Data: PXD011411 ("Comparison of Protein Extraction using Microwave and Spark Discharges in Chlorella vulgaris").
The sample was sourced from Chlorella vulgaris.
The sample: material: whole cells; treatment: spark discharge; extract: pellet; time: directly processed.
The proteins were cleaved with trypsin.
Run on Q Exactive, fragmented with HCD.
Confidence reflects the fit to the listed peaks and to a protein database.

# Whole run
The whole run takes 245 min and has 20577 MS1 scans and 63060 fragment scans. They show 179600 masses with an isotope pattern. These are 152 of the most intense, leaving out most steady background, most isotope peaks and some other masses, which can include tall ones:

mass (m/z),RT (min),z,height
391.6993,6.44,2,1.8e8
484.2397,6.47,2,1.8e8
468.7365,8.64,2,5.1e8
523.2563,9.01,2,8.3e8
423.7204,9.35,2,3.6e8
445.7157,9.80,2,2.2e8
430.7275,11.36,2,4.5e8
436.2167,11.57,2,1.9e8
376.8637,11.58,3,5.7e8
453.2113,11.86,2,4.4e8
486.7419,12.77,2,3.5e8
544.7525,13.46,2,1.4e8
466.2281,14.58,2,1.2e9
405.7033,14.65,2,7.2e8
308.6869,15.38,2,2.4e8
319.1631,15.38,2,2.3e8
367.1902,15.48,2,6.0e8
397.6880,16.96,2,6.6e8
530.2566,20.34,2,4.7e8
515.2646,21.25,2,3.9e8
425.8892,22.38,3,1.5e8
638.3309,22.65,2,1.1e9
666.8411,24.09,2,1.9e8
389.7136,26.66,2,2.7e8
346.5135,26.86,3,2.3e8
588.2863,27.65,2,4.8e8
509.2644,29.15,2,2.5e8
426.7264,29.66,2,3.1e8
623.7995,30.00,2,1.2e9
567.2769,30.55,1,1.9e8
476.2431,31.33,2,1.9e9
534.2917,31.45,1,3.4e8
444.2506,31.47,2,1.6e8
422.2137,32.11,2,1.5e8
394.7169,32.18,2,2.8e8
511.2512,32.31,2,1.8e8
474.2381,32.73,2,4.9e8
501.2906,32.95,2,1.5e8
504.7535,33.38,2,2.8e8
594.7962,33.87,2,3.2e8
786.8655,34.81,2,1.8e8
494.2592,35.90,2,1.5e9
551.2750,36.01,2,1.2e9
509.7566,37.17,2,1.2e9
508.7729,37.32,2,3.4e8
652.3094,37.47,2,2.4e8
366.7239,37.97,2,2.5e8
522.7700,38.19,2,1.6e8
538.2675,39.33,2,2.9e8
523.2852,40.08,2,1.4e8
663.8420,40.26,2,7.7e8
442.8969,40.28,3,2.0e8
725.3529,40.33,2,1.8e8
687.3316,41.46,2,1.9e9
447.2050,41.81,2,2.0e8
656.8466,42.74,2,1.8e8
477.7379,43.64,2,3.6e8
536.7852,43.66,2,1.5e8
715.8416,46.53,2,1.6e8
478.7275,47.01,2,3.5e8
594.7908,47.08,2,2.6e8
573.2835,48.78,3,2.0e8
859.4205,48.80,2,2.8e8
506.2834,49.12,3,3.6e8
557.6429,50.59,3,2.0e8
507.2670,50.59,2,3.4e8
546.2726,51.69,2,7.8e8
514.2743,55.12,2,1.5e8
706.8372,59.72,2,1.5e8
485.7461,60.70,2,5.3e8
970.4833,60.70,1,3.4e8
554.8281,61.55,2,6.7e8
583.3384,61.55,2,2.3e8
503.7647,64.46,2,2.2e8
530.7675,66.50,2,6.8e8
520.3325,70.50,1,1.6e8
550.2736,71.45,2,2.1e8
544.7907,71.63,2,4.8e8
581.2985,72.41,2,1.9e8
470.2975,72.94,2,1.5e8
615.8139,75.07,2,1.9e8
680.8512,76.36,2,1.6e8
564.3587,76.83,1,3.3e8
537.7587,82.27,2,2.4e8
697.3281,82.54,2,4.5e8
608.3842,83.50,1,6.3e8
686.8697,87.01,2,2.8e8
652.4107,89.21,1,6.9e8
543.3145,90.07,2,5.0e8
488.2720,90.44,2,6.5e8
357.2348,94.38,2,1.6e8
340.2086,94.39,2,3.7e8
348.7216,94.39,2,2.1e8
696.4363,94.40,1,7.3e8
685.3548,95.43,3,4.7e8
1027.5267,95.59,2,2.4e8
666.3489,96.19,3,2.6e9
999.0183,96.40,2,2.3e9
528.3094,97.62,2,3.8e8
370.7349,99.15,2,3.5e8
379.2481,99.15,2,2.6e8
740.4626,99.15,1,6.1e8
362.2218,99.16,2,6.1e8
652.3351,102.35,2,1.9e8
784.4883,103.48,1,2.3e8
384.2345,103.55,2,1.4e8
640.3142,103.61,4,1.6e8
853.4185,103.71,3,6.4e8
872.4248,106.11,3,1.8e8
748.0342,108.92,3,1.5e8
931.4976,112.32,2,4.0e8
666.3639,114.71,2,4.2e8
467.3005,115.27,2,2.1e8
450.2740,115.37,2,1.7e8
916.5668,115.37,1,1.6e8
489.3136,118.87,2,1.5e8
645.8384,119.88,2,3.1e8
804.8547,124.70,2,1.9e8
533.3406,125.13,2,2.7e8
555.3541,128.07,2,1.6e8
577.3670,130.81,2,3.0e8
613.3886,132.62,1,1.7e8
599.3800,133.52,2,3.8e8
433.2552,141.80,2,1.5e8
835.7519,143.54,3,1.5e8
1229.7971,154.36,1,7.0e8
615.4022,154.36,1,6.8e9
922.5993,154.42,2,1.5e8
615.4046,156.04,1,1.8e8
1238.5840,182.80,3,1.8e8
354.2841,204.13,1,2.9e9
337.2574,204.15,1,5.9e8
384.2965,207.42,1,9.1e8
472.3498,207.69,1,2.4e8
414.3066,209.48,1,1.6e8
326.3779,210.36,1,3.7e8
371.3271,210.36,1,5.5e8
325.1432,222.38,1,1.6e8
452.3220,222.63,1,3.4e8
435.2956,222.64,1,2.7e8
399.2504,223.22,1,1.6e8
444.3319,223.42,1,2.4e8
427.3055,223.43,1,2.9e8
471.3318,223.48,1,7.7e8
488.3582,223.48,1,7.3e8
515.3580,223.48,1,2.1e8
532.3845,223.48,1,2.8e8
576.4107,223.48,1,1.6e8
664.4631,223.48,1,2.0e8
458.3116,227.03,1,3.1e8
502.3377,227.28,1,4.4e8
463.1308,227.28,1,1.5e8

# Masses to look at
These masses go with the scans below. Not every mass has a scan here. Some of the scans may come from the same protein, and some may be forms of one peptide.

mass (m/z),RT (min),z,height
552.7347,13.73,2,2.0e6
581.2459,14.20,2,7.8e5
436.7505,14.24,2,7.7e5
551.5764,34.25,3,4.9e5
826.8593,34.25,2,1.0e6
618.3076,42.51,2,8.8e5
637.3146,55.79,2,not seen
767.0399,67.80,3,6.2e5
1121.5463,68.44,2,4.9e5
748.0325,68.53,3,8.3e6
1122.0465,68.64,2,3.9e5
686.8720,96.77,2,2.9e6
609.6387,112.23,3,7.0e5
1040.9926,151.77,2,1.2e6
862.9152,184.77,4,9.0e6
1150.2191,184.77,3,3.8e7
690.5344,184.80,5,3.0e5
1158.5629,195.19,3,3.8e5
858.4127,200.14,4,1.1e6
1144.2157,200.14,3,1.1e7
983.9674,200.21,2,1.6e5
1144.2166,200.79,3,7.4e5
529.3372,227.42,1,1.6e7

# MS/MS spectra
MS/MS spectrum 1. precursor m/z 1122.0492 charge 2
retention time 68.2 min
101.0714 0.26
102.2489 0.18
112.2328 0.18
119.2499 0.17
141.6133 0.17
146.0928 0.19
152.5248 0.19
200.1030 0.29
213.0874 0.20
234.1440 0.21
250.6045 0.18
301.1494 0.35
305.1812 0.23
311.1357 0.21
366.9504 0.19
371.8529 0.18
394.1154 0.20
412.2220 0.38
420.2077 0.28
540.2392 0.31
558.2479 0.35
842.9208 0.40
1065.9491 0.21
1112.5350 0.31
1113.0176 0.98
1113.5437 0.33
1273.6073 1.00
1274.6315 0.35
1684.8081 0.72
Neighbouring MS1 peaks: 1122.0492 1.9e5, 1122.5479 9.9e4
Peaks accounted for:
234.14 → y2 +SK
305.18 → y3 +A
420.21 → y4 +D
842.92 → y17++
558.25 → b5
213.09 → b2-H2O
540.24 → b5-H2O
1112.54 → prec-H2O++
1113.02 → prec-NH3++
200.10 → internal AQ
301.15 → internal TAQ
101.07 → imm(Q)
Leading candidate: ETAQQPADKPAGLLESADDASK with an M+1 precursor
Confidence: about even, 60%
Next best: anything else, about even, 40%
Protein: Uncharacterized protein (D9Q98_000173, A0A9D4Z1D9), if the peptide is right

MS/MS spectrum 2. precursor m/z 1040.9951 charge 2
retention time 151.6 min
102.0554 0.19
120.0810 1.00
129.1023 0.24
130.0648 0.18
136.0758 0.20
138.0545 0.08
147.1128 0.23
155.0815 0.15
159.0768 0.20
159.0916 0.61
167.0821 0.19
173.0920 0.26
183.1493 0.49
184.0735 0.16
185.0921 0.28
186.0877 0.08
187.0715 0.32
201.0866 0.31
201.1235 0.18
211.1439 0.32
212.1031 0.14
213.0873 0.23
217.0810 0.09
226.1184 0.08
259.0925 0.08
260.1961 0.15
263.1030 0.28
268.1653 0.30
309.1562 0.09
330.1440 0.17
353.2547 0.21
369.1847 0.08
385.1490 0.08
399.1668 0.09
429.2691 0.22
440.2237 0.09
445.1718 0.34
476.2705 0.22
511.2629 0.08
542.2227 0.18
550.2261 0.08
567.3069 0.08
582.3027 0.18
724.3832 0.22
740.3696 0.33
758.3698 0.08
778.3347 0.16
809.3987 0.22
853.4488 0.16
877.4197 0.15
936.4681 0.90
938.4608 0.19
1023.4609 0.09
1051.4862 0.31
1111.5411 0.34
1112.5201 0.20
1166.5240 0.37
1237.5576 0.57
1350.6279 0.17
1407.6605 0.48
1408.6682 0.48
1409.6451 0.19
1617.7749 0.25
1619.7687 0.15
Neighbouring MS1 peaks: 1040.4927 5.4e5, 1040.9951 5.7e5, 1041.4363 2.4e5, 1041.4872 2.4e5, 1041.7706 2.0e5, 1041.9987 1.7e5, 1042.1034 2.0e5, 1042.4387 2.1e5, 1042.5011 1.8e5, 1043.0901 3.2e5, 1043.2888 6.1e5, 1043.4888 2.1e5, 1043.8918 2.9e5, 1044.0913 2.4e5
Peaks accounted for:
147.11 → y1 +K
260.20 → y2 +L
476.27 → y4 +SE
724.38 → y6 +TF
936.47 → y8 +PD
1051.49 → y9 +D
1166.52 → y10 +D
1237.56 → y11 +A
1350.63 → y12 +L
1407.66 → y13 +G
1617.77 → y15 +PL
809.40 → y15++
129.10 → y1-H2O
184.07 → b3-H2O
268.17 → internal PLG
102.06 → imm(E)
120.08 → imm(F)
1408.67 → y13 isotope
Leading candidate: GGSFDPLGLADDPDTFSELK
Confidence: highly likely, 90%
Protein: Chlorophyll a-b binding protein, chloroplastic (D9Q98_006051, A0A9D4Z0X1)

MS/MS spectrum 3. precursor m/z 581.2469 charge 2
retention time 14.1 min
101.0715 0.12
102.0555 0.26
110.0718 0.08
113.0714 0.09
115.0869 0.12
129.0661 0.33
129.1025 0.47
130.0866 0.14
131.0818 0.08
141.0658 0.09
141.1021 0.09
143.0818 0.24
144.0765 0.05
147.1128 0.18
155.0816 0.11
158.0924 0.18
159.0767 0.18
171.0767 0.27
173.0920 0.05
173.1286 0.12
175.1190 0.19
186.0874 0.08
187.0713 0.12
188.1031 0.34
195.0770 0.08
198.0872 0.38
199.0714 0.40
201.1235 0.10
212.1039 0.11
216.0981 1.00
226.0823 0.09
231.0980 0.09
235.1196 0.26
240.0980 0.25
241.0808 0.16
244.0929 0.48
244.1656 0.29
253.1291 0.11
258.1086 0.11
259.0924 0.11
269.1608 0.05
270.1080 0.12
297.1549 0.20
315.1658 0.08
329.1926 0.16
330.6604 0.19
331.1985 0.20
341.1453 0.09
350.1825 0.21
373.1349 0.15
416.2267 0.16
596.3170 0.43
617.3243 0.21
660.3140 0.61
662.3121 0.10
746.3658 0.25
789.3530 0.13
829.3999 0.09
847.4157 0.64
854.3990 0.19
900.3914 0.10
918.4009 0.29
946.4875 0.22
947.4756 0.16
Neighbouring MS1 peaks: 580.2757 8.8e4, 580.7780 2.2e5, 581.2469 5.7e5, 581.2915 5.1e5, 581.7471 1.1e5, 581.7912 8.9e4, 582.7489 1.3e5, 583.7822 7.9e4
Peaks accounted for:
175.12 → y1 +R
329.19 → y3 +PG
416.23 → y4 +S
660.31 → y6 +PM[+15.9949]
330.66 → y6++
789.35 → y7 +E
918.40 → y8 +E
244.09 → b2 +[+57.0215]-GE
373.13 → b3 +E
158.09 → y1-NH3
596.32 → y6-CH4SO
854.40 → y8-CH4SO
900.39 → y8-H2O
226.08 → b2-H2O
216.10 → a2
102.06 → imm(E)
Leading candidate: [+57.0215]-GEEEPM[+15.9949]SPGR
Confidence: about even, 55%
Next best: GE[+57.0215]EEPM[+15.9949]SPGR, less likely, 15%; anything else, less likely, 30%
The doubt is over which residue is modified.
Protein: Uncharacterized protein (D9Q98_000173, A0A9D4Z1D9), if the peptide is right

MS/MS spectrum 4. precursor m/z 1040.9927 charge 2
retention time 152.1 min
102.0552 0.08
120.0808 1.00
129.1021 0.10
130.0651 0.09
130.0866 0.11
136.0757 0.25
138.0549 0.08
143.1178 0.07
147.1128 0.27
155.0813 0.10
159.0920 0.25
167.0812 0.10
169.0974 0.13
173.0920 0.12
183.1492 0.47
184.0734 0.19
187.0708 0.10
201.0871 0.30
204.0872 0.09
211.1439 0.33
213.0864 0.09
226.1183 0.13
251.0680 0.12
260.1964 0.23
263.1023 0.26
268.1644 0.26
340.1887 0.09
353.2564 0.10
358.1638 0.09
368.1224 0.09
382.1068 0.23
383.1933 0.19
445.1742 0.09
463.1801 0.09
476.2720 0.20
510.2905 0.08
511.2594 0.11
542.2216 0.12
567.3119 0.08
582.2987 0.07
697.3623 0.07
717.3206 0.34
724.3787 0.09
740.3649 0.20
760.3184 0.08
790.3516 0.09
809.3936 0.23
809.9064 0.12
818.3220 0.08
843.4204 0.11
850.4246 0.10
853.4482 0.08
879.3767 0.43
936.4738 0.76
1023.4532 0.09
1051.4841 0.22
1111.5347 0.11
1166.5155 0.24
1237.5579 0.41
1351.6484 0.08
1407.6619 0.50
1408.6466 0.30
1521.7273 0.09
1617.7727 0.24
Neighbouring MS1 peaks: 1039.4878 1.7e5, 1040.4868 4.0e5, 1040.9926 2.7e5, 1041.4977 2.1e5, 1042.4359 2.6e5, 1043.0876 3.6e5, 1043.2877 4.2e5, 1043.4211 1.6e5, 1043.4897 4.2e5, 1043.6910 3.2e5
The same precursor as scan 2. Recurring here: scan 2's y6, y8, y9, y10, y11, y13, y15 and y15++.
Peaks accounted for:
147.11 → y1 +K
260.20 → y2 +L
476.27 → y4 +SE
724.38 → y6 +TF
936.47 → y8 +PD
1051.48 → y9 +D
1166.52 → y10 +D
1237.56 → y11 +A
1407.66 → y13 +GL
1617.77 → y15 +PL
809.39 → y15++
129.10 → y1-H2O
130.09 → y1-NH3
184.07 → b3-H2O
268.16 → internal PLG
383.19 → internal DPLG
567.31 → internal PLGLAD
102.06 → imm(E)
120.08 → imm(F)
Leading candidate: GGSFDPLGLADDPDTFSELK
Confidence: almost certain, 99%
Protein: Chlorophyll a-b binding protein, chloroplastic (D9Q98_006051, A0A9D4Z0X1)

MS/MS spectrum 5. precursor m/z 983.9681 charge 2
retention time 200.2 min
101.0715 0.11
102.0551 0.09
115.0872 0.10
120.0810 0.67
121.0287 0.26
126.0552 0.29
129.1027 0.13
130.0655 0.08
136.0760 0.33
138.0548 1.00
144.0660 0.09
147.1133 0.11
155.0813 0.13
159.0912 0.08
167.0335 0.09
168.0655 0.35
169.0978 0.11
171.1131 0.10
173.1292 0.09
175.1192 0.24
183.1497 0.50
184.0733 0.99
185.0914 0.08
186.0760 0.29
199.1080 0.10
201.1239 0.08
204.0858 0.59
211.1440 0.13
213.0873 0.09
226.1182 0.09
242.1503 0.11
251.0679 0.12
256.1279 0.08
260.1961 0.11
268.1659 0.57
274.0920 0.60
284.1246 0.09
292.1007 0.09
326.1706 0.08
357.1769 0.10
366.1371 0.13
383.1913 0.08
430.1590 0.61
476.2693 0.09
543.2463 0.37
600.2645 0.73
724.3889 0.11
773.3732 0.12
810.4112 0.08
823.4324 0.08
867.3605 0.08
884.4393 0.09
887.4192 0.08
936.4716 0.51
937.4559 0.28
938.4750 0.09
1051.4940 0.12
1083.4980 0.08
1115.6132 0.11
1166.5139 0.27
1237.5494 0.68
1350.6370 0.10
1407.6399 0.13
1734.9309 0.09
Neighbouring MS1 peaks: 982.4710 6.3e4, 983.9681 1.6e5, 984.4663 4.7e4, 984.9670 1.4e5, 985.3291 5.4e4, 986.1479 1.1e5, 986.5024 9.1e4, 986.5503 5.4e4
Compared with scan 4, this peptide measures about 114.05 Da lighter. The peaks in common include scan 4's y2, y4, y6, y8, y9, y10, y11 and y13.
Peaks accounted for:
147.11 → y1 +K
260.20 → y2 +L
476.27 → y4 +SE
724.39 → y6 +TF
936.47 → y8 +PD
1051.49 → y9 +D
1166.51 → y10 +D
1237.55 → y11 +A
1350.64 → y12 +L
1407.64 → y13 +G
129.10 → y1-H2O
242.15 → internal GLA
268.17 → internal PLG
326.17 → internal DPL
357.18 → internal GLAD
383.19 → internal DPLG
102.06 → imm(E)
120.08 → imm(F)
Leading candidate: SFDPLGLADDPDTFSELK
Confidence: almost certain, 99%
Protein: Chlorophyll a-b binding protein, chloroplastic (D9Q98_006051, A0A9D4Z0X1)

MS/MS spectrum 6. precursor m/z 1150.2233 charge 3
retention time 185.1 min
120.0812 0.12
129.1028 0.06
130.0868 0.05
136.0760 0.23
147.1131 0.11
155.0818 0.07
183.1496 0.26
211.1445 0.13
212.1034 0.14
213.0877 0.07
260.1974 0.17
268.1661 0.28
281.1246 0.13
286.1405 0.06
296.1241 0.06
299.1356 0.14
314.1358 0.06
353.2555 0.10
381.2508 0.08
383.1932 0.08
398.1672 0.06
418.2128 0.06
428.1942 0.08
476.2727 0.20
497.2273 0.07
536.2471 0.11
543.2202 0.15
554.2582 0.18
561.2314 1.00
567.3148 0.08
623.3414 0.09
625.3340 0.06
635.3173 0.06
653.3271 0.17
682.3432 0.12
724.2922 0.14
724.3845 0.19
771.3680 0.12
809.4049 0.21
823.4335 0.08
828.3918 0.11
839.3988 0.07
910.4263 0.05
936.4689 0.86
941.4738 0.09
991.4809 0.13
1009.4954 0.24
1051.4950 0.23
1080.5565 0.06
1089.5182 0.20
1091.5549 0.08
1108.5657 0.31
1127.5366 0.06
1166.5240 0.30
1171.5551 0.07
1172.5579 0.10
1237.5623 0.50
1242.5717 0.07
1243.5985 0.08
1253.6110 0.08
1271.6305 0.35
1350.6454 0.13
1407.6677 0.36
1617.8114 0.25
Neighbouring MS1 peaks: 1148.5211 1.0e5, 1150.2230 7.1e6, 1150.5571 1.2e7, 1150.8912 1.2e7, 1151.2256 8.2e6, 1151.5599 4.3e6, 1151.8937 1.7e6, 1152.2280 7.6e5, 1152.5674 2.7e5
Against scan 2, this peptide measures about 1367.67 Da heavier. Shared peaks include that scan's y6, y8, y9, y10, y11, y12, y13 and y15++.
Peaks accounted for:
147.11 → y1 +K
260.20 → y2 +L
476.27 → y4 +SE
623.34 → y5 +F
724.38 → y6 +T
936.47 → y8 +PD
1051.50 → y9 +D
1166.52 → y10 +D
1237.56 → y11 +A
1350.65 → y12 +L
1407.67 → y13 +G
1617.81 → y15 +PL
809.40 → y15++
1089.52 → y21++
554.26 → b7
653.33 → b8 +V
823.43 → b10 +GL
1009.50 → b12 +DA
1108.57 → b13 +V
1271.63 → b14 +Y
129.10 → y1-H2O
130.09 → y1-NH3
536.25 → b7-H2O
635.32 → b8-H2O
991.48 → b12-H2O
1253.61 → b14-H2O
625.33 → a8
155.08 → internal GP
183.15 → internal PL-CO
211.14 → internal PL
212.10 → internal GGP
213.09 → internal DP
268.17 → internal PLG
286.14 → internal GLD
296.12 → internal PDT-H2O
299.14 → internal PGGS
314.14 → internal PDT
381.25 → internal PLGL
383.19 → internal DPLG
561.23 → internal PGGSFD
567.31 → internal PLGLAD
120.08 → imm(F)
136.08 → imm(Y)
Leading candidate: VN[+0.9840]GGPAGVGLDAVYPGGSFDPLGLADDPDTFSELK
Confidence: highly likely, 90%
Protein: Chlorophyll a-b binding protein, chloroplastic (D9Q98_006051, A0A9D4Z0X1)

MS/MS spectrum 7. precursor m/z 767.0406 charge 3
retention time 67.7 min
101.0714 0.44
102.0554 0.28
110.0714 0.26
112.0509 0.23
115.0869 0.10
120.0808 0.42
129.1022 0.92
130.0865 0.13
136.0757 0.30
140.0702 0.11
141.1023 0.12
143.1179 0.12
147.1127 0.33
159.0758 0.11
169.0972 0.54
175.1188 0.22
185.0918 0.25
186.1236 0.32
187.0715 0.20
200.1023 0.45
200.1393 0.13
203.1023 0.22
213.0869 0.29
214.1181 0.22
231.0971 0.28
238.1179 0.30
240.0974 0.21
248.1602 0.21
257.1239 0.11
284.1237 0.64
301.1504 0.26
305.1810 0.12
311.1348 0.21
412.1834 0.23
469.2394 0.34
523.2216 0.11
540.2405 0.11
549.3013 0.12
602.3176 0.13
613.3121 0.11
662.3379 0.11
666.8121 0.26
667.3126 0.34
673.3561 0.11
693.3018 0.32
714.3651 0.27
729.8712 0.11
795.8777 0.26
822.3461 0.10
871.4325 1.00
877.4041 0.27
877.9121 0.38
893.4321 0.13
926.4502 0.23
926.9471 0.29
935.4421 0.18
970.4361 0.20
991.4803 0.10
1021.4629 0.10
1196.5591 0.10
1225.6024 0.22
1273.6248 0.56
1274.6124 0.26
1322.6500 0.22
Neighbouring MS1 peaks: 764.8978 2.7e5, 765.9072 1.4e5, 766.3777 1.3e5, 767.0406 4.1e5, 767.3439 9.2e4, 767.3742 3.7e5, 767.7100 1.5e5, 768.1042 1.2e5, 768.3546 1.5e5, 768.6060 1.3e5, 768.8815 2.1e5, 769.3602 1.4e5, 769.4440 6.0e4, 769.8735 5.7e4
Peaks accounted for:
147.11 → y1 +K
305.18 → y3 +AS
693.30 → y7
822.35 → y8 +E
1273.62 → y13
729.87 → y14++ +K[+57.0215]
871.43 → y17++ +PAD
231.10 → b2 +ET
129.10 → y1-H2O
130.09 → y1-NH3
926.45 → y18-H2O++
926.95 → y18-NH3++
213.09 → b2-H2O
284.12 → b3-H2O
412.18 → b4-H2O
540.24 → b5-H2O
102.06 → a1
203.10 → a2
301.15 → internal TAQ
469.24 → internal PADK[+57.0215]
101.07 → imm(Q)
Leading candidate: ETAQQPADK[+57.0215]PAGLLESADDASK
Confidence: less likely, 35%
Next best: ETAQQPAD[+57.0215]KPAGLLESADDASK, less likely, 5%; anything else, about even, 60%
The doubt is over which residue is modified.
Protein: Uncharacterized protein (D9Q98_000173, A0A9D4Z1D9), if the peptide is right

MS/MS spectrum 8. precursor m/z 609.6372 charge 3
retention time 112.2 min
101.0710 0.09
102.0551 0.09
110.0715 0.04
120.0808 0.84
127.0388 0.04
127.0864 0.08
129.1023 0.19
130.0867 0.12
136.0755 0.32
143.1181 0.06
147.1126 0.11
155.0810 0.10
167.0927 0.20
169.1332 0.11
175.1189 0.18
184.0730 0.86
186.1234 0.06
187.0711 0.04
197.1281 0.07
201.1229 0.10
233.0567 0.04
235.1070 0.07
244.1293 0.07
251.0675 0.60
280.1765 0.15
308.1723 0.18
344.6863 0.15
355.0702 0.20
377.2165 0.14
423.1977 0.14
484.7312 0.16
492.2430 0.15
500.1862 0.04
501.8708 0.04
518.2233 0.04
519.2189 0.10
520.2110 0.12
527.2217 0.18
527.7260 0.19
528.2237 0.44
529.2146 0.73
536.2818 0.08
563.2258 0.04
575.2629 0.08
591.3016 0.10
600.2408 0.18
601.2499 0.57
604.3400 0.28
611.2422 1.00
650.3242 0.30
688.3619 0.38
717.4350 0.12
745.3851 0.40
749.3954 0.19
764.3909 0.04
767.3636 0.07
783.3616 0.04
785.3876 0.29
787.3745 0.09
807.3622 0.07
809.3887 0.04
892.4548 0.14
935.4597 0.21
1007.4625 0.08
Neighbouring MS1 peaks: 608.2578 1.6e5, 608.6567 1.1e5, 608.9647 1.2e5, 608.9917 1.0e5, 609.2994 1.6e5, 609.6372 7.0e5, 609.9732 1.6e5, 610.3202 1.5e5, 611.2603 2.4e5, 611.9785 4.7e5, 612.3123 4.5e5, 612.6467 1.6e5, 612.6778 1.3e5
Peaks accounted for:
175.12 → y1 +R
377.22 → y3 +TT
492.24 → y4 +D
591.30 → y5 +V
688.36 → y6 +P
344.69 → y6++
745.39 → y7 +G
892.45 → y8 +F
308.17 → b2 +[+57.0215]-HI
423.20 → b3 +D
536.28 → b4 +I
650.32 → b6 +GG
749.40 → b7 +V
935.46 → b9 +AD
767.36 → b15-H2O++
167.09 → a1
280.18 → a2
110.07 → imm(H)
120.08 → imm(F)
Leading candidate: [+57.0215]-HIDIGGVADFGPVDTTR
Confidence: about even, 40%
Next best: H[+57.0215]IDIGGVADFGPVDTTR, less likely, 30%; anything else, less likely, 30%
The doubt is over which residue is modified.
Protein: Uncharacterized protein (D9Q98_000173, A0A9D4Z1D9), if the peptide is right

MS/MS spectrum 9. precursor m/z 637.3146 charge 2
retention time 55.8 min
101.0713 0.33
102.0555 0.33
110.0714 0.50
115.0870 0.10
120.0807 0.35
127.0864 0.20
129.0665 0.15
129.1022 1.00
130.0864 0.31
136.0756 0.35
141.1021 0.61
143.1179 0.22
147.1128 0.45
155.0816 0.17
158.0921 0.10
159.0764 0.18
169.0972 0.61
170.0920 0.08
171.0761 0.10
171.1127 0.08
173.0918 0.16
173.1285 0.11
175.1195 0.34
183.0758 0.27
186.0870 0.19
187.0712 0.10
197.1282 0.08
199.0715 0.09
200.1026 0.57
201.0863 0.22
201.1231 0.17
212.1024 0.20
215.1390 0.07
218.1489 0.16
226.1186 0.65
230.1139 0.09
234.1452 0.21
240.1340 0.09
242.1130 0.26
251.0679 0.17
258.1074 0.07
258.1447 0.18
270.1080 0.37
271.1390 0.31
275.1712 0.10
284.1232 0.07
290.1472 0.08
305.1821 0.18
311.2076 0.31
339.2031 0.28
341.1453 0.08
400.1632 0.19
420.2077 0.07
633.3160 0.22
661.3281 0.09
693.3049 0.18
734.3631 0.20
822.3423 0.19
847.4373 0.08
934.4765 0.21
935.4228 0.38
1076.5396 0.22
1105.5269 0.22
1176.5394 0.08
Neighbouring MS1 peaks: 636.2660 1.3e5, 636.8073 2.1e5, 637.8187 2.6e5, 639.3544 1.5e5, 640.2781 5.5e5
Peaks accounted for:
147.11 → y1 +K
234.15 → y2 +S
305.18 → y3 +A
420.21 → y4 +D
693.30 → y7 +SAD
822.34 → y8 +E
935.42 → y9 +L
1105.53 → y11 +GL
169.10 → b2 +PA
226.12 → b3 +G
339.20 → b4 +L
129.10 → y1-H2O
130.09 → y1-NH3
141.10 → a2
311.21 → a4
102.06 → imm(E)
Leading candidate: PAGLLESADDASK
Confidence: almost certain, 99%
Protein: Uncharacterized protein (D9Q98_000173, A0A9D4Z1D9)

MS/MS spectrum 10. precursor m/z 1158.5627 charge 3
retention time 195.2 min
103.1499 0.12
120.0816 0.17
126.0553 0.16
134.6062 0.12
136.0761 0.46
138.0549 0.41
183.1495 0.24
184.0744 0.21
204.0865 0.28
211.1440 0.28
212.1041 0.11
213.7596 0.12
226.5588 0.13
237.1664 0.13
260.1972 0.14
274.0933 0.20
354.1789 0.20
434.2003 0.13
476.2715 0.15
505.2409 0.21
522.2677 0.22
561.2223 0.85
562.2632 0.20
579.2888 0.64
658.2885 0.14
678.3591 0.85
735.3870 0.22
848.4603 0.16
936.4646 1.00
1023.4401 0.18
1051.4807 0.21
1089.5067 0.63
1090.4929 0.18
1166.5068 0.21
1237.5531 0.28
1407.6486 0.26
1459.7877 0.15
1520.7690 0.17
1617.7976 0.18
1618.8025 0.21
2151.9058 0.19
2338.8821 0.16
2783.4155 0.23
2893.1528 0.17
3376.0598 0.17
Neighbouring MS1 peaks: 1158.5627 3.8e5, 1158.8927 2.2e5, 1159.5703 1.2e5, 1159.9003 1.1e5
Peaks accounted for:
260.20 → y2 +LK
476.27 → y4 +SE
936.46 → y8
1051.48 → y9 +D
1166.51 → y10 +D
1237.55 → y11 +A
1407.65 → y13 +GL
1520.77 → y14 +L
1617.80 → y15 +P
1089.51 → y21++
354.18 → b4
522.27 → b6 +PA
579.29 → b7 +G
678.36 → b8 +V
735.39 → b9 +G
848.46 → b10 +L
434.20 → b5-NH3
505.24 → b6-NH3
562.26 → b7-NH3
183.15 → internal PL-CO
211.14 → internal PL
212.10 → internal GGP
120.08 → imm(F)
136.08 → imm(Y)
1618.80 → y15 isotope
Leading candidate: [+26.0157]-VNGGPAGVGLDAVYPGGSFDPLGLADDPDTFSELK
Confidence: about even, 40%
Next best: anything else, about even, 60%
Protein: Chlorophyll a-b binding protein, chloroplastic (D9Q98_006051, A0A9D4Z0X1), if the peptide is right

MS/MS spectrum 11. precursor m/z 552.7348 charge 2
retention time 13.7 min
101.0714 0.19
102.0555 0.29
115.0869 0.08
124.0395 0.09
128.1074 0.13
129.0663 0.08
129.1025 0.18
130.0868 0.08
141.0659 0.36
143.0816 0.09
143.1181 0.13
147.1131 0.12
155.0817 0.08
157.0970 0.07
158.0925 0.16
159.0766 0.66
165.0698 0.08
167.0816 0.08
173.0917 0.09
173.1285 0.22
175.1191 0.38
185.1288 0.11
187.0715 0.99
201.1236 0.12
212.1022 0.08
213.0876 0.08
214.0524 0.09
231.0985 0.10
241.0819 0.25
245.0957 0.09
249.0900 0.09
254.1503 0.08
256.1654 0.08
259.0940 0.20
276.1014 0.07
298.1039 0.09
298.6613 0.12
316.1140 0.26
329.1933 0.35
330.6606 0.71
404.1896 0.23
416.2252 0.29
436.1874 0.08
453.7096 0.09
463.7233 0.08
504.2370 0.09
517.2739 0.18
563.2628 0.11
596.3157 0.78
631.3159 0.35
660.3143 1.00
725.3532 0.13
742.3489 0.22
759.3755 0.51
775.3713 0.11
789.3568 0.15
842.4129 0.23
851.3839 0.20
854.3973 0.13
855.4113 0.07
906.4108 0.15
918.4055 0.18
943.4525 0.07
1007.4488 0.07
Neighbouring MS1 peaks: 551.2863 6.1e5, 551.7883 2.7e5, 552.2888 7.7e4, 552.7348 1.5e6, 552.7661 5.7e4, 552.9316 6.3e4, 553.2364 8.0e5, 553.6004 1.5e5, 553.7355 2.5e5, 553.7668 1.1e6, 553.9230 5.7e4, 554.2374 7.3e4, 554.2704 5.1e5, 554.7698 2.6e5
Peaks accounted for:
175.12 → y1 +R
329.19 → y3 +PG
416.23 → y4 +S
563.26 → y5 +M[+15.9949]
660.31 → y6 +P
330.66 → y6++
789.36 → y7 +E
918.41 → y8 +E
187.07 → b2 +GE
316.11 → b3 +E
158.09 → y1-NH3
596.32 → y6-CH4SO
298.66 → y6-CH4SO++
725.35 → y7-CH4SO
854.40 → y8-CH4SO
298.10 → b3-H2O
159.08 → a2
155.08 → internal PG
231.10 → internal EE-CO
241.08 → internal EE-H2O
245.10 → internal PM[+15.9949]
259.09 → internal EE
102.06 → imm(E)
Leading candidate: GEEEPM[+15.9949]SPGR
Confidence: almost certain, 99%
Protein: Uncharacterized protein (D9Q98_000173, A0A9D4Z1D9)

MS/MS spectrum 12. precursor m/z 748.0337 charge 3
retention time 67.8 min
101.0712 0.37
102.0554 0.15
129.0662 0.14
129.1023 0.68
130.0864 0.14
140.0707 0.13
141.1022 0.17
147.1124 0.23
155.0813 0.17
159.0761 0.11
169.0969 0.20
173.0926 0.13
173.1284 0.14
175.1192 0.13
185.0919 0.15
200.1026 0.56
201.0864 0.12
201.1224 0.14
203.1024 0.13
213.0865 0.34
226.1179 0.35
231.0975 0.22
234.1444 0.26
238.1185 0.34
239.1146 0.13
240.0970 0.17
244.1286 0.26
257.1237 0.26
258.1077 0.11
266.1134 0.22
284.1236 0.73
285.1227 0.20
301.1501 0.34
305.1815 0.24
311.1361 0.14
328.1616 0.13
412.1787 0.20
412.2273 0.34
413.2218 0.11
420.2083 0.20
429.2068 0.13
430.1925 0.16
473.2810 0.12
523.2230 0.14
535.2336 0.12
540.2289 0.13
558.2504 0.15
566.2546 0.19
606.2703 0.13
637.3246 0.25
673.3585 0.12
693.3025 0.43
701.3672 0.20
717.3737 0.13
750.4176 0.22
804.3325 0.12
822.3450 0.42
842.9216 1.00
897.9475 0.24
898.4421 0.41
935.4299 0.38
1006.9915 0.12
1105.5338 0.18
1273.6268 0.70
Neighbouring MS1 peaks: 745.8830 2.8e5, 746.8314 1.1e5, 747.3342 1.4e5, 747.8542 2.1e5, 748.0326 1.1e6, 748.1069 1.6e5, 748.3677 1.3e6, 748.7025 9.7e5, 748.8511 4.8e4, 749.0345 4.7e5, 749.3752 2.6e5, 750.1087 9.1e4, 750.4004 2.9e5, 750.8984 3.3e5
Relative to scan 9, the neutral mass is about 968.46 Da heavier. Recurring here: scan 9's y1, y2, y3, y4, y7, y8, y9 and y11.
Peaks accounted for:
147.11 → y1 +K
234.14 → y2 +S
305.18 → y3 +A
420.21 → y4 +D
535.23 → y5 +D
606.27 → y6 +A
693.30 → y7 +S
822.35 → y8 +E
935.43 → y9 +L
1105.53 → y11 +GL
1273.63 → y13 +PA
701.37 → y14++ +K
842.92 → y17++ +PAD
231.10 → b2 +ET
430.19 → b4 +AQ
558.25 → b5 +Q
129.10 → y1-H2O
130.09 → y1-NH3
804.33 → y8-H2O
897.95 → y18-H2O++
898.44 → y18-NH3++
213.09 → b2-H2O
284.12 → b3-H2O
412.18 → b4-H2O
102.06 → a1
203.10 → a2
129.07 → internal AG
141.10 → internal PA-CO
155.08 → internal TA-H2O
159.08 → internal SA
169.10 → internal PA
173.09 → internal TA
200.10 → internal AQ
226.12 → internal QP
244.13 → internal DK
257.12 → internal QQ
301.15 → internal TAQ
328.16 → internal AQQ
429.21 → internal TAQQ
101.07 → imm(Q)
Leading candidate: ETAQQPADKPAGLLESADDASK
Confidence: almost certain, 99%
Protein: Uncharacterized protein (D9Q98_000173, A0A9D4Z1D9)

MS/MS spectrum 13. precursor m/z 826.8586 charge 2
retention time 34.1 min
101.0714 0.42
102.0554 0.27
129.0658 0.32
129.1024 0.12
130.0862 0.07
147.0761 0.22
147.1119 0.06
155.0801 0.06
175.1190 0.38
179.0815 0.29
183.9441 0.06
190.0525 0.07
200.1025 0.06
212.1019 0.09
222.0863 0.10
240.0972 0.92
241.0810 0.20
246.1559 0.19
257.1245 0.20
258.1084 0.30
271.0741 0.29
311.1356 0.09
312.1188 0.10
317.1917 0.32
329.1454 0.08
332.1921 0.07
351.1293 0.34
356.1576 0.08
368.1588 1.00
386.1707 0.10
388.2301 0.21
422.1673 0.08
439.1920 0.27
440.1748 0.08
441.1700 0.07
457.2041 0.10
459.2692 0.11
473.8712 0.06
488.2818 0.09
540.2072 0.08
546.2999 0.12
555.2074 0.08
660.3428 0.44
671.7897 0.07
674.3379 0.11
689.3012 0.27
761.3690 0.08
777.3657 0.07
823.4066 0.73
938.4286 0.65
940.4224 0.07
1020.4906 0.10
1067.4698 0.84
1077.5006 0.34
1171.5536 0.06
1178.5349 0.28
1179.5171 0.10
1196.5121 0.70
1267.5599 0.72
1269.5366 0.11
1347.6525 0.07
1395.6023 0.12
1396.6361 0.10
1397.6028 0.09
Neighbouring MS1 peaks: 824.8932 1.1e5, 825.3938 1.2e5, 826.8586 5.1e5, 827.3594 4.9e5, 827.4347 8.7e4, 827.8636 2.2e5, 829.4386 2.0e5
Peaks accounted for:
175.12 → y1 +R
246.16 → y2 +A
317.19 → y3 +A
388.23 → y4 +A
459.27 → y5 +A
546.30 → y6 +S
660.34 → y7 +N
823.41 → y8 +Y
938.43 → y9 +D
1067.47 → y10 +E
1196.51 → y11 +E
1267.56 → y12 +A
1395.60 → y13 +Q
258.11 → b2 +EQ
386.17 → b3 +Q
457.20 → b4 +A
689.30 → y13-H2O++
240.10 → b2-H2O
241.08 → b2-NH3
368.16 → b3-H2O
439.19 → b4-H2O
440.17 → b4-NH3
102.06 → a1
200.10 → internal QA
257.12 → internal QQ
311.14 → internal QAE-H2O
329.15 → internal QAE
101.07 → imm(Q)
Leading candidate: EQQAEEDYNSAAAAR
Confidence: almost certain, 99%
Protein: Uncharacterized protein (D9Q98_006594, A0A9D4TKG9)

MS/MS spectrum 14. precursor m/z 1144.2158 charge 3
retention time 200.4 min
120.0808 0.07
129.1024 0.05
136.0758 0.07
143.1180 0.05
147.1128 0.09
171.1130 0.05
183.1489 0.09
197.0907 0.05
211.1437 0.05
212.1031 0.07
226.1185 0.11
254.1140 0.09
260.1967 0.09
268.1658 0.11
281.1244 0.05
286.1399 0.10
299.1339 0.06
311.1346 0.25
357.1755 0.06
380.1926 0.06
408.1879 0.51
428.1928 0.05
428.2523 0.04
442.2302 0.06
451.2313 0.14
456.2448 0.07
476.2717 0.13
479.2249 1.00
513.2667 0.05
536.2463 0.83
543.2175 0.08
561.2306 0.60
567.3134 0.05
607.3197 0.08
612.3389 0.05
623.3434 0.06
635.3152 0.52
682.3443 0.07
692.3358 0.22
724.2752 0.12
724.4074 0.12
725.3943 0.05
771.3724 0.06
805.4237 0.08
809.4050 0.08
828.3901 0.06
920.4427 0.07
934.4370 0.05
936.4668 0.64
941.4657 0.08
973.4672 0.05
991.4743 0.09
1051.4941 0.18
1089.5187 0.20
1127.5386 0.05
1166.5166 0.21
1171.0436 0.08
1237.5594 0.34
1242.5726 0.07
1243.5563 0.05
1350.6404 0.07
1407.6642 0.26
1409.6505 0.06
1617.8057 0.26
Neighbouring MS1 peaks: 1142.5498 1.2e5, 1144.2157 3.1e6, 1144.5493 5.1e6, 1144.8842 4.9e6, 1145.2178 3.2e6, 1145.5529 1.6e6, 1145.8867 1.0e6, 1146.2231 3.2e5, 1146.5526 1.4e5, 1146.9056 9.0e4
Relative to scan 6, this peptide measures about 18.02 Da lighter. Recurring here: that scan's y8, y9, y10, y11, y12, y15, y15++ and y21++. Shifted by that mass: that scan's b7 to 536.25, b8 to 635.32, b10 to 805.42.
Peaks accounted for:
147.11 → y1 +K
260.20 → y2 +L
476.27 → y4 +SE
623.34 → y5 +F
936.47 → y8 +PDT
1051.49 → y9 +D
1166.52 → y10 +D
1237.56 → y11 +A
1350.64 → y12 +L
1617.81 → y15 +PLG
809.41 → y15++
1089.52 → y21++
1171.04 → y22++ +Y
197.09 → b2 +VN[-17.0265]
254.11 → b3 +G
311.13 → b4 +G
408.19 → b5 +P
479.22 → b6 +A
536.25 → b7 +G
635.32 → b8 +V
692.34 → b9 +G
805.42 → b10 +L
920.44 → b11 +D
129.10 → y1-H2O
973.47 → b12-H2O
226.12 → a3
380.19 → a5
451.23 → a6
607.32 → a8
143.12 → internal GL-CO
171.11 → internal GL
183.15 → internal PL-CO
211.14 → internal PL
212.10 → internal GGP
268.17 → internal PLG
286.14 → internal GLD
299.13 → internal PGGS
357.18 → internal GLDA
561.23 → internal PGGSFD
567.31 → internal PLGLAD
120.08 → imm(F)
136.08 → imm(Y)
Leading candidate: VN[-17.0265]GGPAGVGLDAVYPGGSFDPLGLADDPDTFSELK
Confidence: more likely than not, 70%
Next best: anything else, less likely, 30%
Protein: Chlorophyll a-b binding protein, chloroplastic (D9Q98_006051, A0A9D4Z0X1), if the peptide is right

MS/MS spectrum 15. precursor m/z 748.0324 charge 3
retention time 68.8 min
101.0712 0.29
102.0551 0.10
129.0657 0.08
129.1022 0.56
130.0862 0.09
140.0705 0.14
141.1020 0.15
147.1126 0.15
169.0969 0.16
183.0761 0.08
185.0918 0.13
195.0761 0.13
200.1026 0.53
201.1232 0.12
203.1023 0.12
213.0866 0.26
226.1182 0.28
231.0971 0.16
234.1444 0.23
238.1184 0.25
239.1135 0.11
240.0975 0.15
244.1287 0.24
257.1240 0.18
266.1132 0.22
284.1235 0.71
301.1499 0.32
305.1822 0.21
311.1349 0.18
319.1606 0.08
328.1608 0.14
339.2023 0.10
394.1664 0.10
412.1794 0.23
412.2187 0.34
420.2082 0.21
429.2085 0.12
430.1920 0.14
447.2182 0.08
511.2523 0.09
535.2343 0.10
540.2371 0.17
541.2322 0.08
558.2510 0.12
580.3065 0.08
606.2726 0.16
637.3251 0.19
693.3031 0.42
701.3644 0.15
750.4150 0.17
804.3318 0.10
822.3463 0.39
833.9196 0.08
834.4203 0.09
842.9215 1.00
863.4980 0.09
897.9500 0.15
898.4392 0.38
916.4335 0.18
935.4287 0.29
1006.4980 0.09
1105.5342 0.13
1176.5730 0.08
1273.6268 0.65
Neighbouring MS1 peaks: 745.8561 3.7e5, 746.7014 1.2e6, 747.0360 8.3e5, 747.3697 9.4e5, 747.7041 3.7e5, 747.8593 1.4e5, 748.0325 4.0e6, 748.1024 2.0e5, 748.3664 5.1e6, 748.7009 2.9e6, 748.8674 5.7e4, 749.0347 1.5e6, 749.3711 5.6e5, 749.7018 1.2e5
The same precursor as scan 12. Shared peaks include that scan's y6, y7, y8, y9, y11, y13, y14++ and y17++.
Peaks accounted for:
147.11 → y1 +K
234.14 → y2 +S
305.18 → y3 +A
420.21 → y4 +D
535.23 → y5 +D
606.27 → y6 +A
693.30 → y7 +S
822.35 → y8 +E
935.43 → y9 +L
1105.53 → y11 +GL
1176.57 → y12 +A
1273.63 → y13 +P
701.36 → y14++ +K
842.92 → y17++ +PAD
1006.50 → y20++ +AQQ
231.10 → b2 +ET
430.19 → b4 +AQ
558.25 → b5 +Q
129.10 → y1-H2O
130.09 → y1-NH3
804.33 → y8-H2O
833.92 → y17-H2O++
897.95 → y18-H2O++
898.44 → y18-NH3++
213.09 → b2-H2O
284.12 → b3-H2O
412.18 → b4-H2O
540.24 → b5-H2O
102.06 → a1
203.10 → a2
129.07 → internal AG
141.10 → internal PA-CO
169.10 → internal PA
200.10 → internal AQ
226.12 → internal QP
244.13 → internal DK
257.12 → internal QQ
301.15 → internal TAQ
328.16 → internal AQQ
339.20 → internal PAGL
412.22 → internal PADK
429.21 → internal TAQQ
580.31 → internal PADKPA
101.07 → imm(Q)
834.42 → y17-H2O++ isotope
Leading candidate: ETAQQPADKPAGLLESADDASK
Confidence: almost certain, 99%
Protein: Uncharacterized protein (D9Q98_000173, A0A9D4Z1D9)

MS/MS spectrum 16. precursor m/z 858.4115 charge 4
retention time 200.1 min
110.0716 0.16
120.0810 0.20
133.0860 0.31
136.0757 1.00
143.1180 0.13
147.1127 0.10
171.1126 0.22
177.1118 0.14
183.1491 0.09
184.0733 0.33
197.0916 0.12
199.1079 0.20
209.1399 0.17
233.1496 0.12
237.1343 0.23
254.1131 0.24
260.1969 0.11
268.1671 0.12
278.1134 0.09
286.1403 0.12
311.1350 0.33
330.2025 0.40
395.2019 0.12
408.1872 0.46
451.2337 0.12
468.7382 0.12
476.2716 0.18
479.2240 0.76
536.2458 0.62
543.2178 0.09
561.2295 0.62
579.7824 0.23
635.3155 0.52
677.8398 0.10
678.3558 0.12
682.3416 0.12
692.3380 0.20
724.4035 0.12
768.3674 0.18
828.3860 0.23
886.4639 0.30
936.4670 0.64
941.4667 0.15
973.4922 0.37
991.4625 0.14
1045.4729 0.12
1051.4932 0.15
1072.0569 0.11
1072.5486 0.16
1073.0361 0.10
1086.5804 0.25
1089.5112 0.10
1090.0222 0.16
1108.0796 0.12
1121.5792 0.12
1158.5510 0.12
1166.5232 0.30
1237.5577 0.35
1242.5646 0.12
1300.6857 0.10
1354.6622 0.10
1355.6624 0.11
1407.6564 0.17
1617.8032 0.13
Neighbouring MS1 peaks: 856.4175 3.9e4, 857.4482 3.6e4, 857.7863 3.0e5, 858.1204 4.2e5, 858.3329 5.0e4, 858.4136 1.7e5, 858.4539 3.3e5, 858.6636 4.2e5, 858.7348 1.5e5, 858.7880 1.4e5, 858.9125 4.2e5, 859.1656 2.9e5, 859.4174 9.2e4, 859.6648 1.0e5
Against scan 6, this peptide measures about 18.03 Da lighter. Recurring here: scan 6's y4, y8, y9, y10, y11, y13, y15 and y21++.
Peaks accounted for:
147.11 → y1 +K
260.20 → y2 +L
476.27 → y4 +SE
936.47 → y8
468.74 → y8++
1051.49 → y9 +D
1166.52 → y10 +D
1237.56 → y11 +A
1407.66 → y13 +GL
1617.80 → y15 +PL
1089.51 → y21++
197.09 → b2 +VN[-17.0265]
254.11 → b3 +G
311.14 → b4 +G
408.19 → b5 +P
479.22 → b6 +A
536.25 → b7 +G
635.32 → b8 +V
692.34 → b9 +G
1072.55 → b13-H2O
143.12 → internal GL-CO
171.11 → internal GL
268.17 → internal PLG
286.14 → internal GLD
561.23 → internal PGGSFD
120.08 → imm(F)
136.08 → imm(Y)
1090.02 → y21++ isotope
Leading candidate: VN[-17.0265]GGPAGVGLDAVYPGGSFDPLGLADDPDTFSELK
Confidence: more likely than not, 70%
Next best: anything else, less likely, 30%
Protein: Chlorophyll a-b binding protein, chloroplastic (D9Q98_006051, A0A9D4Z0X1), if the peptide is right

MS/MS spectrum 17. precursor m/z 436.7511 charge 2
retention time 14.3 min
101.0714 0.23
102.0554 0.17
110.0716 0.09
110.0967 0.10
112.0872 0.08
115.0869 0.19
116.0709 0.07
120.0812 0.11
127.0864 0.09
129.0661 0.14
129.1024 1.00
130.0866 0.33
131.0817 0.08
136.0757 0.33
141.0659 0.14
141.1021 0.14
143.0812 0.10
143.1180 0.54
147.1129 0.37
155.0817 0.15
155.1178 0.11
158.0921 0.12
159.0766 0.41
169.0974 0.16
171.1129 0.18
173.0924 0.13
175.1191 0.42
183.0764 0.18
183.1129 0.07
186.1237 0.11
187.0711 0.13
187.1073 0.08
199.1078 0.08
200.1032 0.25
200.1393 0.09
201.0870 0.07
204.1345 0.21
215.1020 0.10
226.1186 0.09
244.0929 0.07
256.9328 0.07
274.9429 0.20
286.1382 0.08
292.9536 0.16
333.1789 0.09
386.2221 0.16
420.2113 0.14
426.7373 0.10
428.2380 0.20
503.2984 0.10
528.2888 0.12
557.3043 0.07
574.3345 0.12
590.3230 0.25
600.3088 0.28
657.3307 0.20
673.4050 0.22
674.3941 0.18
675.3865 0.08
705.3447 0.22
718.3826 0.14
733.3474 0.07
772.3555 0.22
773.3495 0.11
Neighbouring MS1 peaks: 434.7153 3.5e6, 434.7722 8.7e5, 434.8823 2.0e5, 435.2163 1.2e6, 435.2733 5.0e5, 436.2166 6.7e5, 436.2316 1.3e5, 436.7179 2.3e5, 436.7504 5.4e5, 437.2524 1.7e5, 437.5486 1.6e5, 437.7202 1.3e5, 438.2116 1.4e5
Peaks accounted for: no assignments
Leading candidate: unassigned

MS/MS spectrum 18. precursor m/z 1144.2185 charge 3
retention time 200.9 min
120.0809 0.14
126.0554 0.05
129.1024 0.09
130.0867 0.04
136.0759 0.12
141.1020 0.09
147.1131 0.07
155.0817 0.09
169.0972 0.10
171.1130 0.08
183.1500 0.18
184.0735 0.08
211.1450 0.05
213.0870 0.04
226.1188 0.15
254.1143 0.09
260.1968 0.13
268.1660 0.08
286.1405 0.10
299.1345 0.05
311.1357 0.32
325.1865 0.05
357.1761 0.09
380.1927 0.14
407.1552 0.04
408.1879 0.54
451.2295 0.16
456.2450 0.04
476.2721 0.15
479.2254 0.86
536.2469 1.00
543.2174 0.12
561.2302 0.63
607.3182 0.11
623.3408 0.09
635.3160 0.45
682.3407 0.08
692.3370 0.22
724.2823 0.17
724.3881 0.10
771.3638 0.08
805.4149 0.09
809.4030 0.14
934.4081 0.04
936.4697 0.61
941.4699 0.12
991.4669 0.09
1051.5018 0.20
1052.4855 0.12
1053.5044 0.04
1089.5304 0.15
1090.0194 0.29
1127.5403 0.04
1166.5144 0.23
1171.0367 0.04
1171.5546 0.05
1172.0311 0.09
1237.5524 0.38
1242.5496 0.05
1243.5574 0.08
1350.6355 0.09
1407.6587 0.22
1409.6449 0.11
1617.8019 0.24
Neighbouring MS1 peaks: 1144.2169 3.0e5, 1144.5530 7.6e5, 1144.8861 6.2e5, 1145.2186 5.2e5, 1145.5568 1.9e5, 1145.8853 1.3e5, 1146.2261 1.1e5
Against scan 6, this peptide measures about 18.01 Da lighter. Shared peaks include scan 6's y8, y9, y10, y11, y12, y13, y15 and y15++. Shifted by that mass: that scan's b7 to 536.25, b8 to 635.32, b10 to 805.41.
Peaks accounted for:
147.11 → y1 +K
260.20 → y2 +L
476.27 → y4 +SE
623.34 → y5 +F
724.39 → y6 +T
936.47 → y8 +PD
1051.50 → y9 +D
1166.51 → y10 +D
1237.55 → y11 +A
1350.64 → y12 +L
1407.66 → y13 +G
1617.80 → y15 +PL
809.40 → y15++
1171.04 → y22++
254.11 → b3 +VN[-17.0265]G
311.14 → b4 +G
408.19 → b5 +P
479.23 → b6 +A
536.25 → b7 +G
635.32 → b8 +V
692.34 → b9 +G
805.41 → b10 +L
129.10 → y1-H2O
130.09 → y1-NH3
169.10 → a2
226.12 → a3
380.19 → a5
451.23 → a6
607.32 → a8
155.08 → internal GP
171.11 → internal GL
183.15 → internal PL-CO
211.15 → internal PL
213.09 → internal DP
268.17 → internal PLG
286.14 → internal GLD
299.13 → internal PGGS
325.19 → internal PAGV
357.18 → internal GLDA
407.16 → internal GSFD
561.23 → internal PGGSFD
120.08 → imm(F)
136.08 → imm(Y)
Leading candidate: VN[-17.0265]GGPAGVGLDAVYPGGSFDPLGLADDPDTFSELK
Confidence: more likely than not, 70%
Next best: anything else, less likely, 30%
Protein: Chlorophyll a-b binding protein, chloroplastic (D9Q98_006051, A0A9D4Z0X1), if the peptide is right

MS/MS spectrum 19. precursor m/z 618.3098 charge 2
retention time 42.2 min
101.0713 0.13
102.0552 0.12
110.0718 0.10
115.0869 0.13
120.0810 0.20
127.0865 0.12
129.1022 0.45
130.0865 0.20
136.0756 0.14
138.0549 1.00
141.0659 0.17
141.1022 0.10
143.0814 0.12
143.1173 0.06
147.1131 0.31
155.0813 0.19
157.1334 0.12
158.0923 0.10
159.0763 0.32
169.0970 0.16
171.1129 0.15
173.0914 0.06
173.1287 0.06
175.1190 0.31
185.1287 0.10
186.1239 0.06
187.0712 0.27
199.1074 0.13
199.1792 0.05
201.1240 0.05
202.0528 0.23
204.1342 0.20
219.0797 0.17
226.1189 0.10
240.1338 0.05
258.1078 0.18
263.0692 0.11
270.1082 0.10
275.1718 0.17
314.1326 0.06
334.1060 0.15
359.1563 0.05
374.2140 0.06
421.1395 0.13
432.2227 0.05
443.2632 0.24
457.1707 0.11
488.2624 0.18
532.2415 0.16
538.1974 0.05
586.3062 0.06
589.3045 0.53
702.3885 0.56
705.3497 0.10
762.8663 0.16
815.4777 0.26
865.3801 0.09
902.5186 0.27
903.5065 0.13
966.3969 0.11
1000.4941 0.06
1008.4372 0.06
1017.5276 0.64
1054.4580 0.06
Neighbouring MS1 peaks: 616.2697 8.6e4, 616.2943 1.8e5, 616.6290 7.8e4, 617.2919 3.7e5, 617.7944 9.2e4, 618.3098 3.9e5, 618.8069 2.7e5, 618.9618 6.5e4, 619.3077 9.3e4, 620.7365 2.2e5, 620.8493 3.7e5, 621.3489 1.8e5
Peaks accounted for:
175.12 → y1 +R
374.21 → y3 +AQ
488.26 → y4 +N
589.30 → y5 +T
702.39 → y6 +L
815.48 → y7 +L
1017.53 → y9 +DS
219.08 → b2 +AM[+15.9949]
334.11 → b3 +D
421.14 → b4 +S
158.09 → y1-NH3
1000.49 → y9-NH3
155.08 → b2-CH4SO
270.11 → b3-CH4SO
586.31 → prec-CH4SO++
101.07 → imm(Q)
Leading candidate: AM[+15.9949]DSLLTNAQR
Confidence: highly likely, 90%
Protein: ATP synthase protein MI25 (atp4, A0A650ANX3)

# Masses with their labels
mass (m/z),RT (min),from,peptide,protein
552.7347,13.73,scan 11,GEEEPM[+15.9949]SPGR,Uncharacterized protein (A0A9D4Z1D9)
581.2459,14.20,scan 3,[+57.0215]-GEEEPM[+15.9949]SPGR (uncertain),"Uncharacterized protein (A0A9D4Z1D9), if the peptide is right"
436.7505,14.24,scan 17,unassigned,-
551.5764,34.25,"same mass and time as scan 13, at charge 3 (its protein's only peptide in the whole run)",EQQAEEDYNSAAAAR,Uncharacterized protein (A0A9D4TKG9) (rests on one peptide)
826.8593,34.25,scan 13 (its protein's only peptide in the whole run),EQQAEEDYNSAAAAR,Uncharacterized protein (A0A9D4TKG9) (rests on one peptide)
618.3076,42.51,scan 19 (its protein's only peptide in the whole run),AM[+15.9949]DSLLTNAQR,atp4 (rests on one peptide)
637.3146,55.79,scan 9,PAGLLESADDASK,Uncharacterized protein (A0A9D4Z1D9)
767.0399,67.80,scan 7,ETAQQPADK[+57.0215]PAGLLESADDASK (only a guess),"Uncharacterized protein (A0A9D4Z1D9), if the peptide is right"
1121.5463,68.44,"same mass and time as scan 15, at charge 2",ETAQQPADKPAGLLESADDASK,Uncharacterized protein (A0A9D4Z1D9)
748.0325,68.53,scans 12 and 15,ETAQQPADKPAGLLESADDASK,Uncharacterized protein (A0A9D4Z1D9)
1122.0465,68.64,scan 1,ETAQQPADKPAGLLESADDASK with an M+1 precursor (uncertain),"Uncharacterized protein (A0A9D4Z1D9), if the peptide is right"
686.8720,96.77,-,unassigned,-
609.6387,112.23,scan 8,[+57.0215]-HIDIGGVADFGPVDTTR (only a guess),"Uncharacterized protein (A0A9D4Z1D9), if the peptide is right"
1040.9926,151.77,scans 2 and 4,GGSFDPLGLADDPDTFSELK,"Chlorophyll a-b binding protein, chloroplastic (A0A9D4Z0X1)"
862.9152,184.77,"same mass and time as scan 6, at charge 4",VN[+0.9840]GGPAGVGLDAVYPGGSFDPLGLADDPDTFSELK,"Chlorophyll a-b binding protein, chloroplastic (A0A9D4Z0X1)"
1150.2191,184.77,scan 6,VN[+0.9840]GGPAGVGLDAVYPGGSFDPLGLADDPDTFSELK,"Chlorophyll a-b binding protein, chloroplastic (A0A9D4Z0X1)"
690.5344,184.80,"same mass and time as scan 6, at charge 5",VN[+0.9840]GGPAGVGLDAVYPGGSFDPLGLADDPDTFSELK,"Chlorophyll a-b binding protein, chloroplastic (A0A9D4Z0X1)"
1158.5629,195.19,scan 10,[+26.0157]-VNGGPAGVGLDAVYPGGSFDPLGLADDPDTFSELK (only a guess),"Chlorophyll a-b binding protein, chloroplastic (A0A9D4Z0X1), if the peptide is right"
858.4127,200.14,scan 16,VN[-17.0265]GGPAGVGLDAVYPGGSFDPLGLADDPDTFSELK (uncertain),"Chlorophyll a-b binding protein, chloroplastic (A0A9D4Z0X1), if the peptide is right"
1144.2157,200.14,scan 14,VN[-17.0265]GGPAGVGLDAVYPGGSFDPLGLADDPDTFSELK (uncertain),"Chlorophyll a-b binding protein, chloroplastic (A0A9D4Z0X1), if the peptide is right"
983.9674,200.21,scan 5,SFDPLGLADDPDTFSELK,"Chlorophyll a-b binding protein, chloroplastic (A0A9D4Z0X1)"
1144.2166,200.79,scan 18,VN[-17.0265]GGPAGVGLDAVYPGGSFDPLGLADDPDTFSELK (uncertain),"Chlorophyll a-b binding protein, chloroplastic (A0A9D4Z0X1), if the peptide is right"
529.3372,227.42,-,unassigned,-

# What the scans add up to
- Scans 2, 4, 5 and 6: 3 peptides of Chlorophyll a-b binding protein, chloroplastic (D9Q98_006051, A0A9D4Z0X1). These scans cover residues 180-214 of its 267 residues. Scans 10, 14, 16 and 18 may belong here too.
- Scans 9, 11, 12 and 15: 3 peptides of Uncharacterized protein (D9Q98_000173, A0A9D4Z1D9). These scans cover residues 7-28 and 34-43 of its 80 residues. Scans 1, 3, 7 and 8 may belong here too.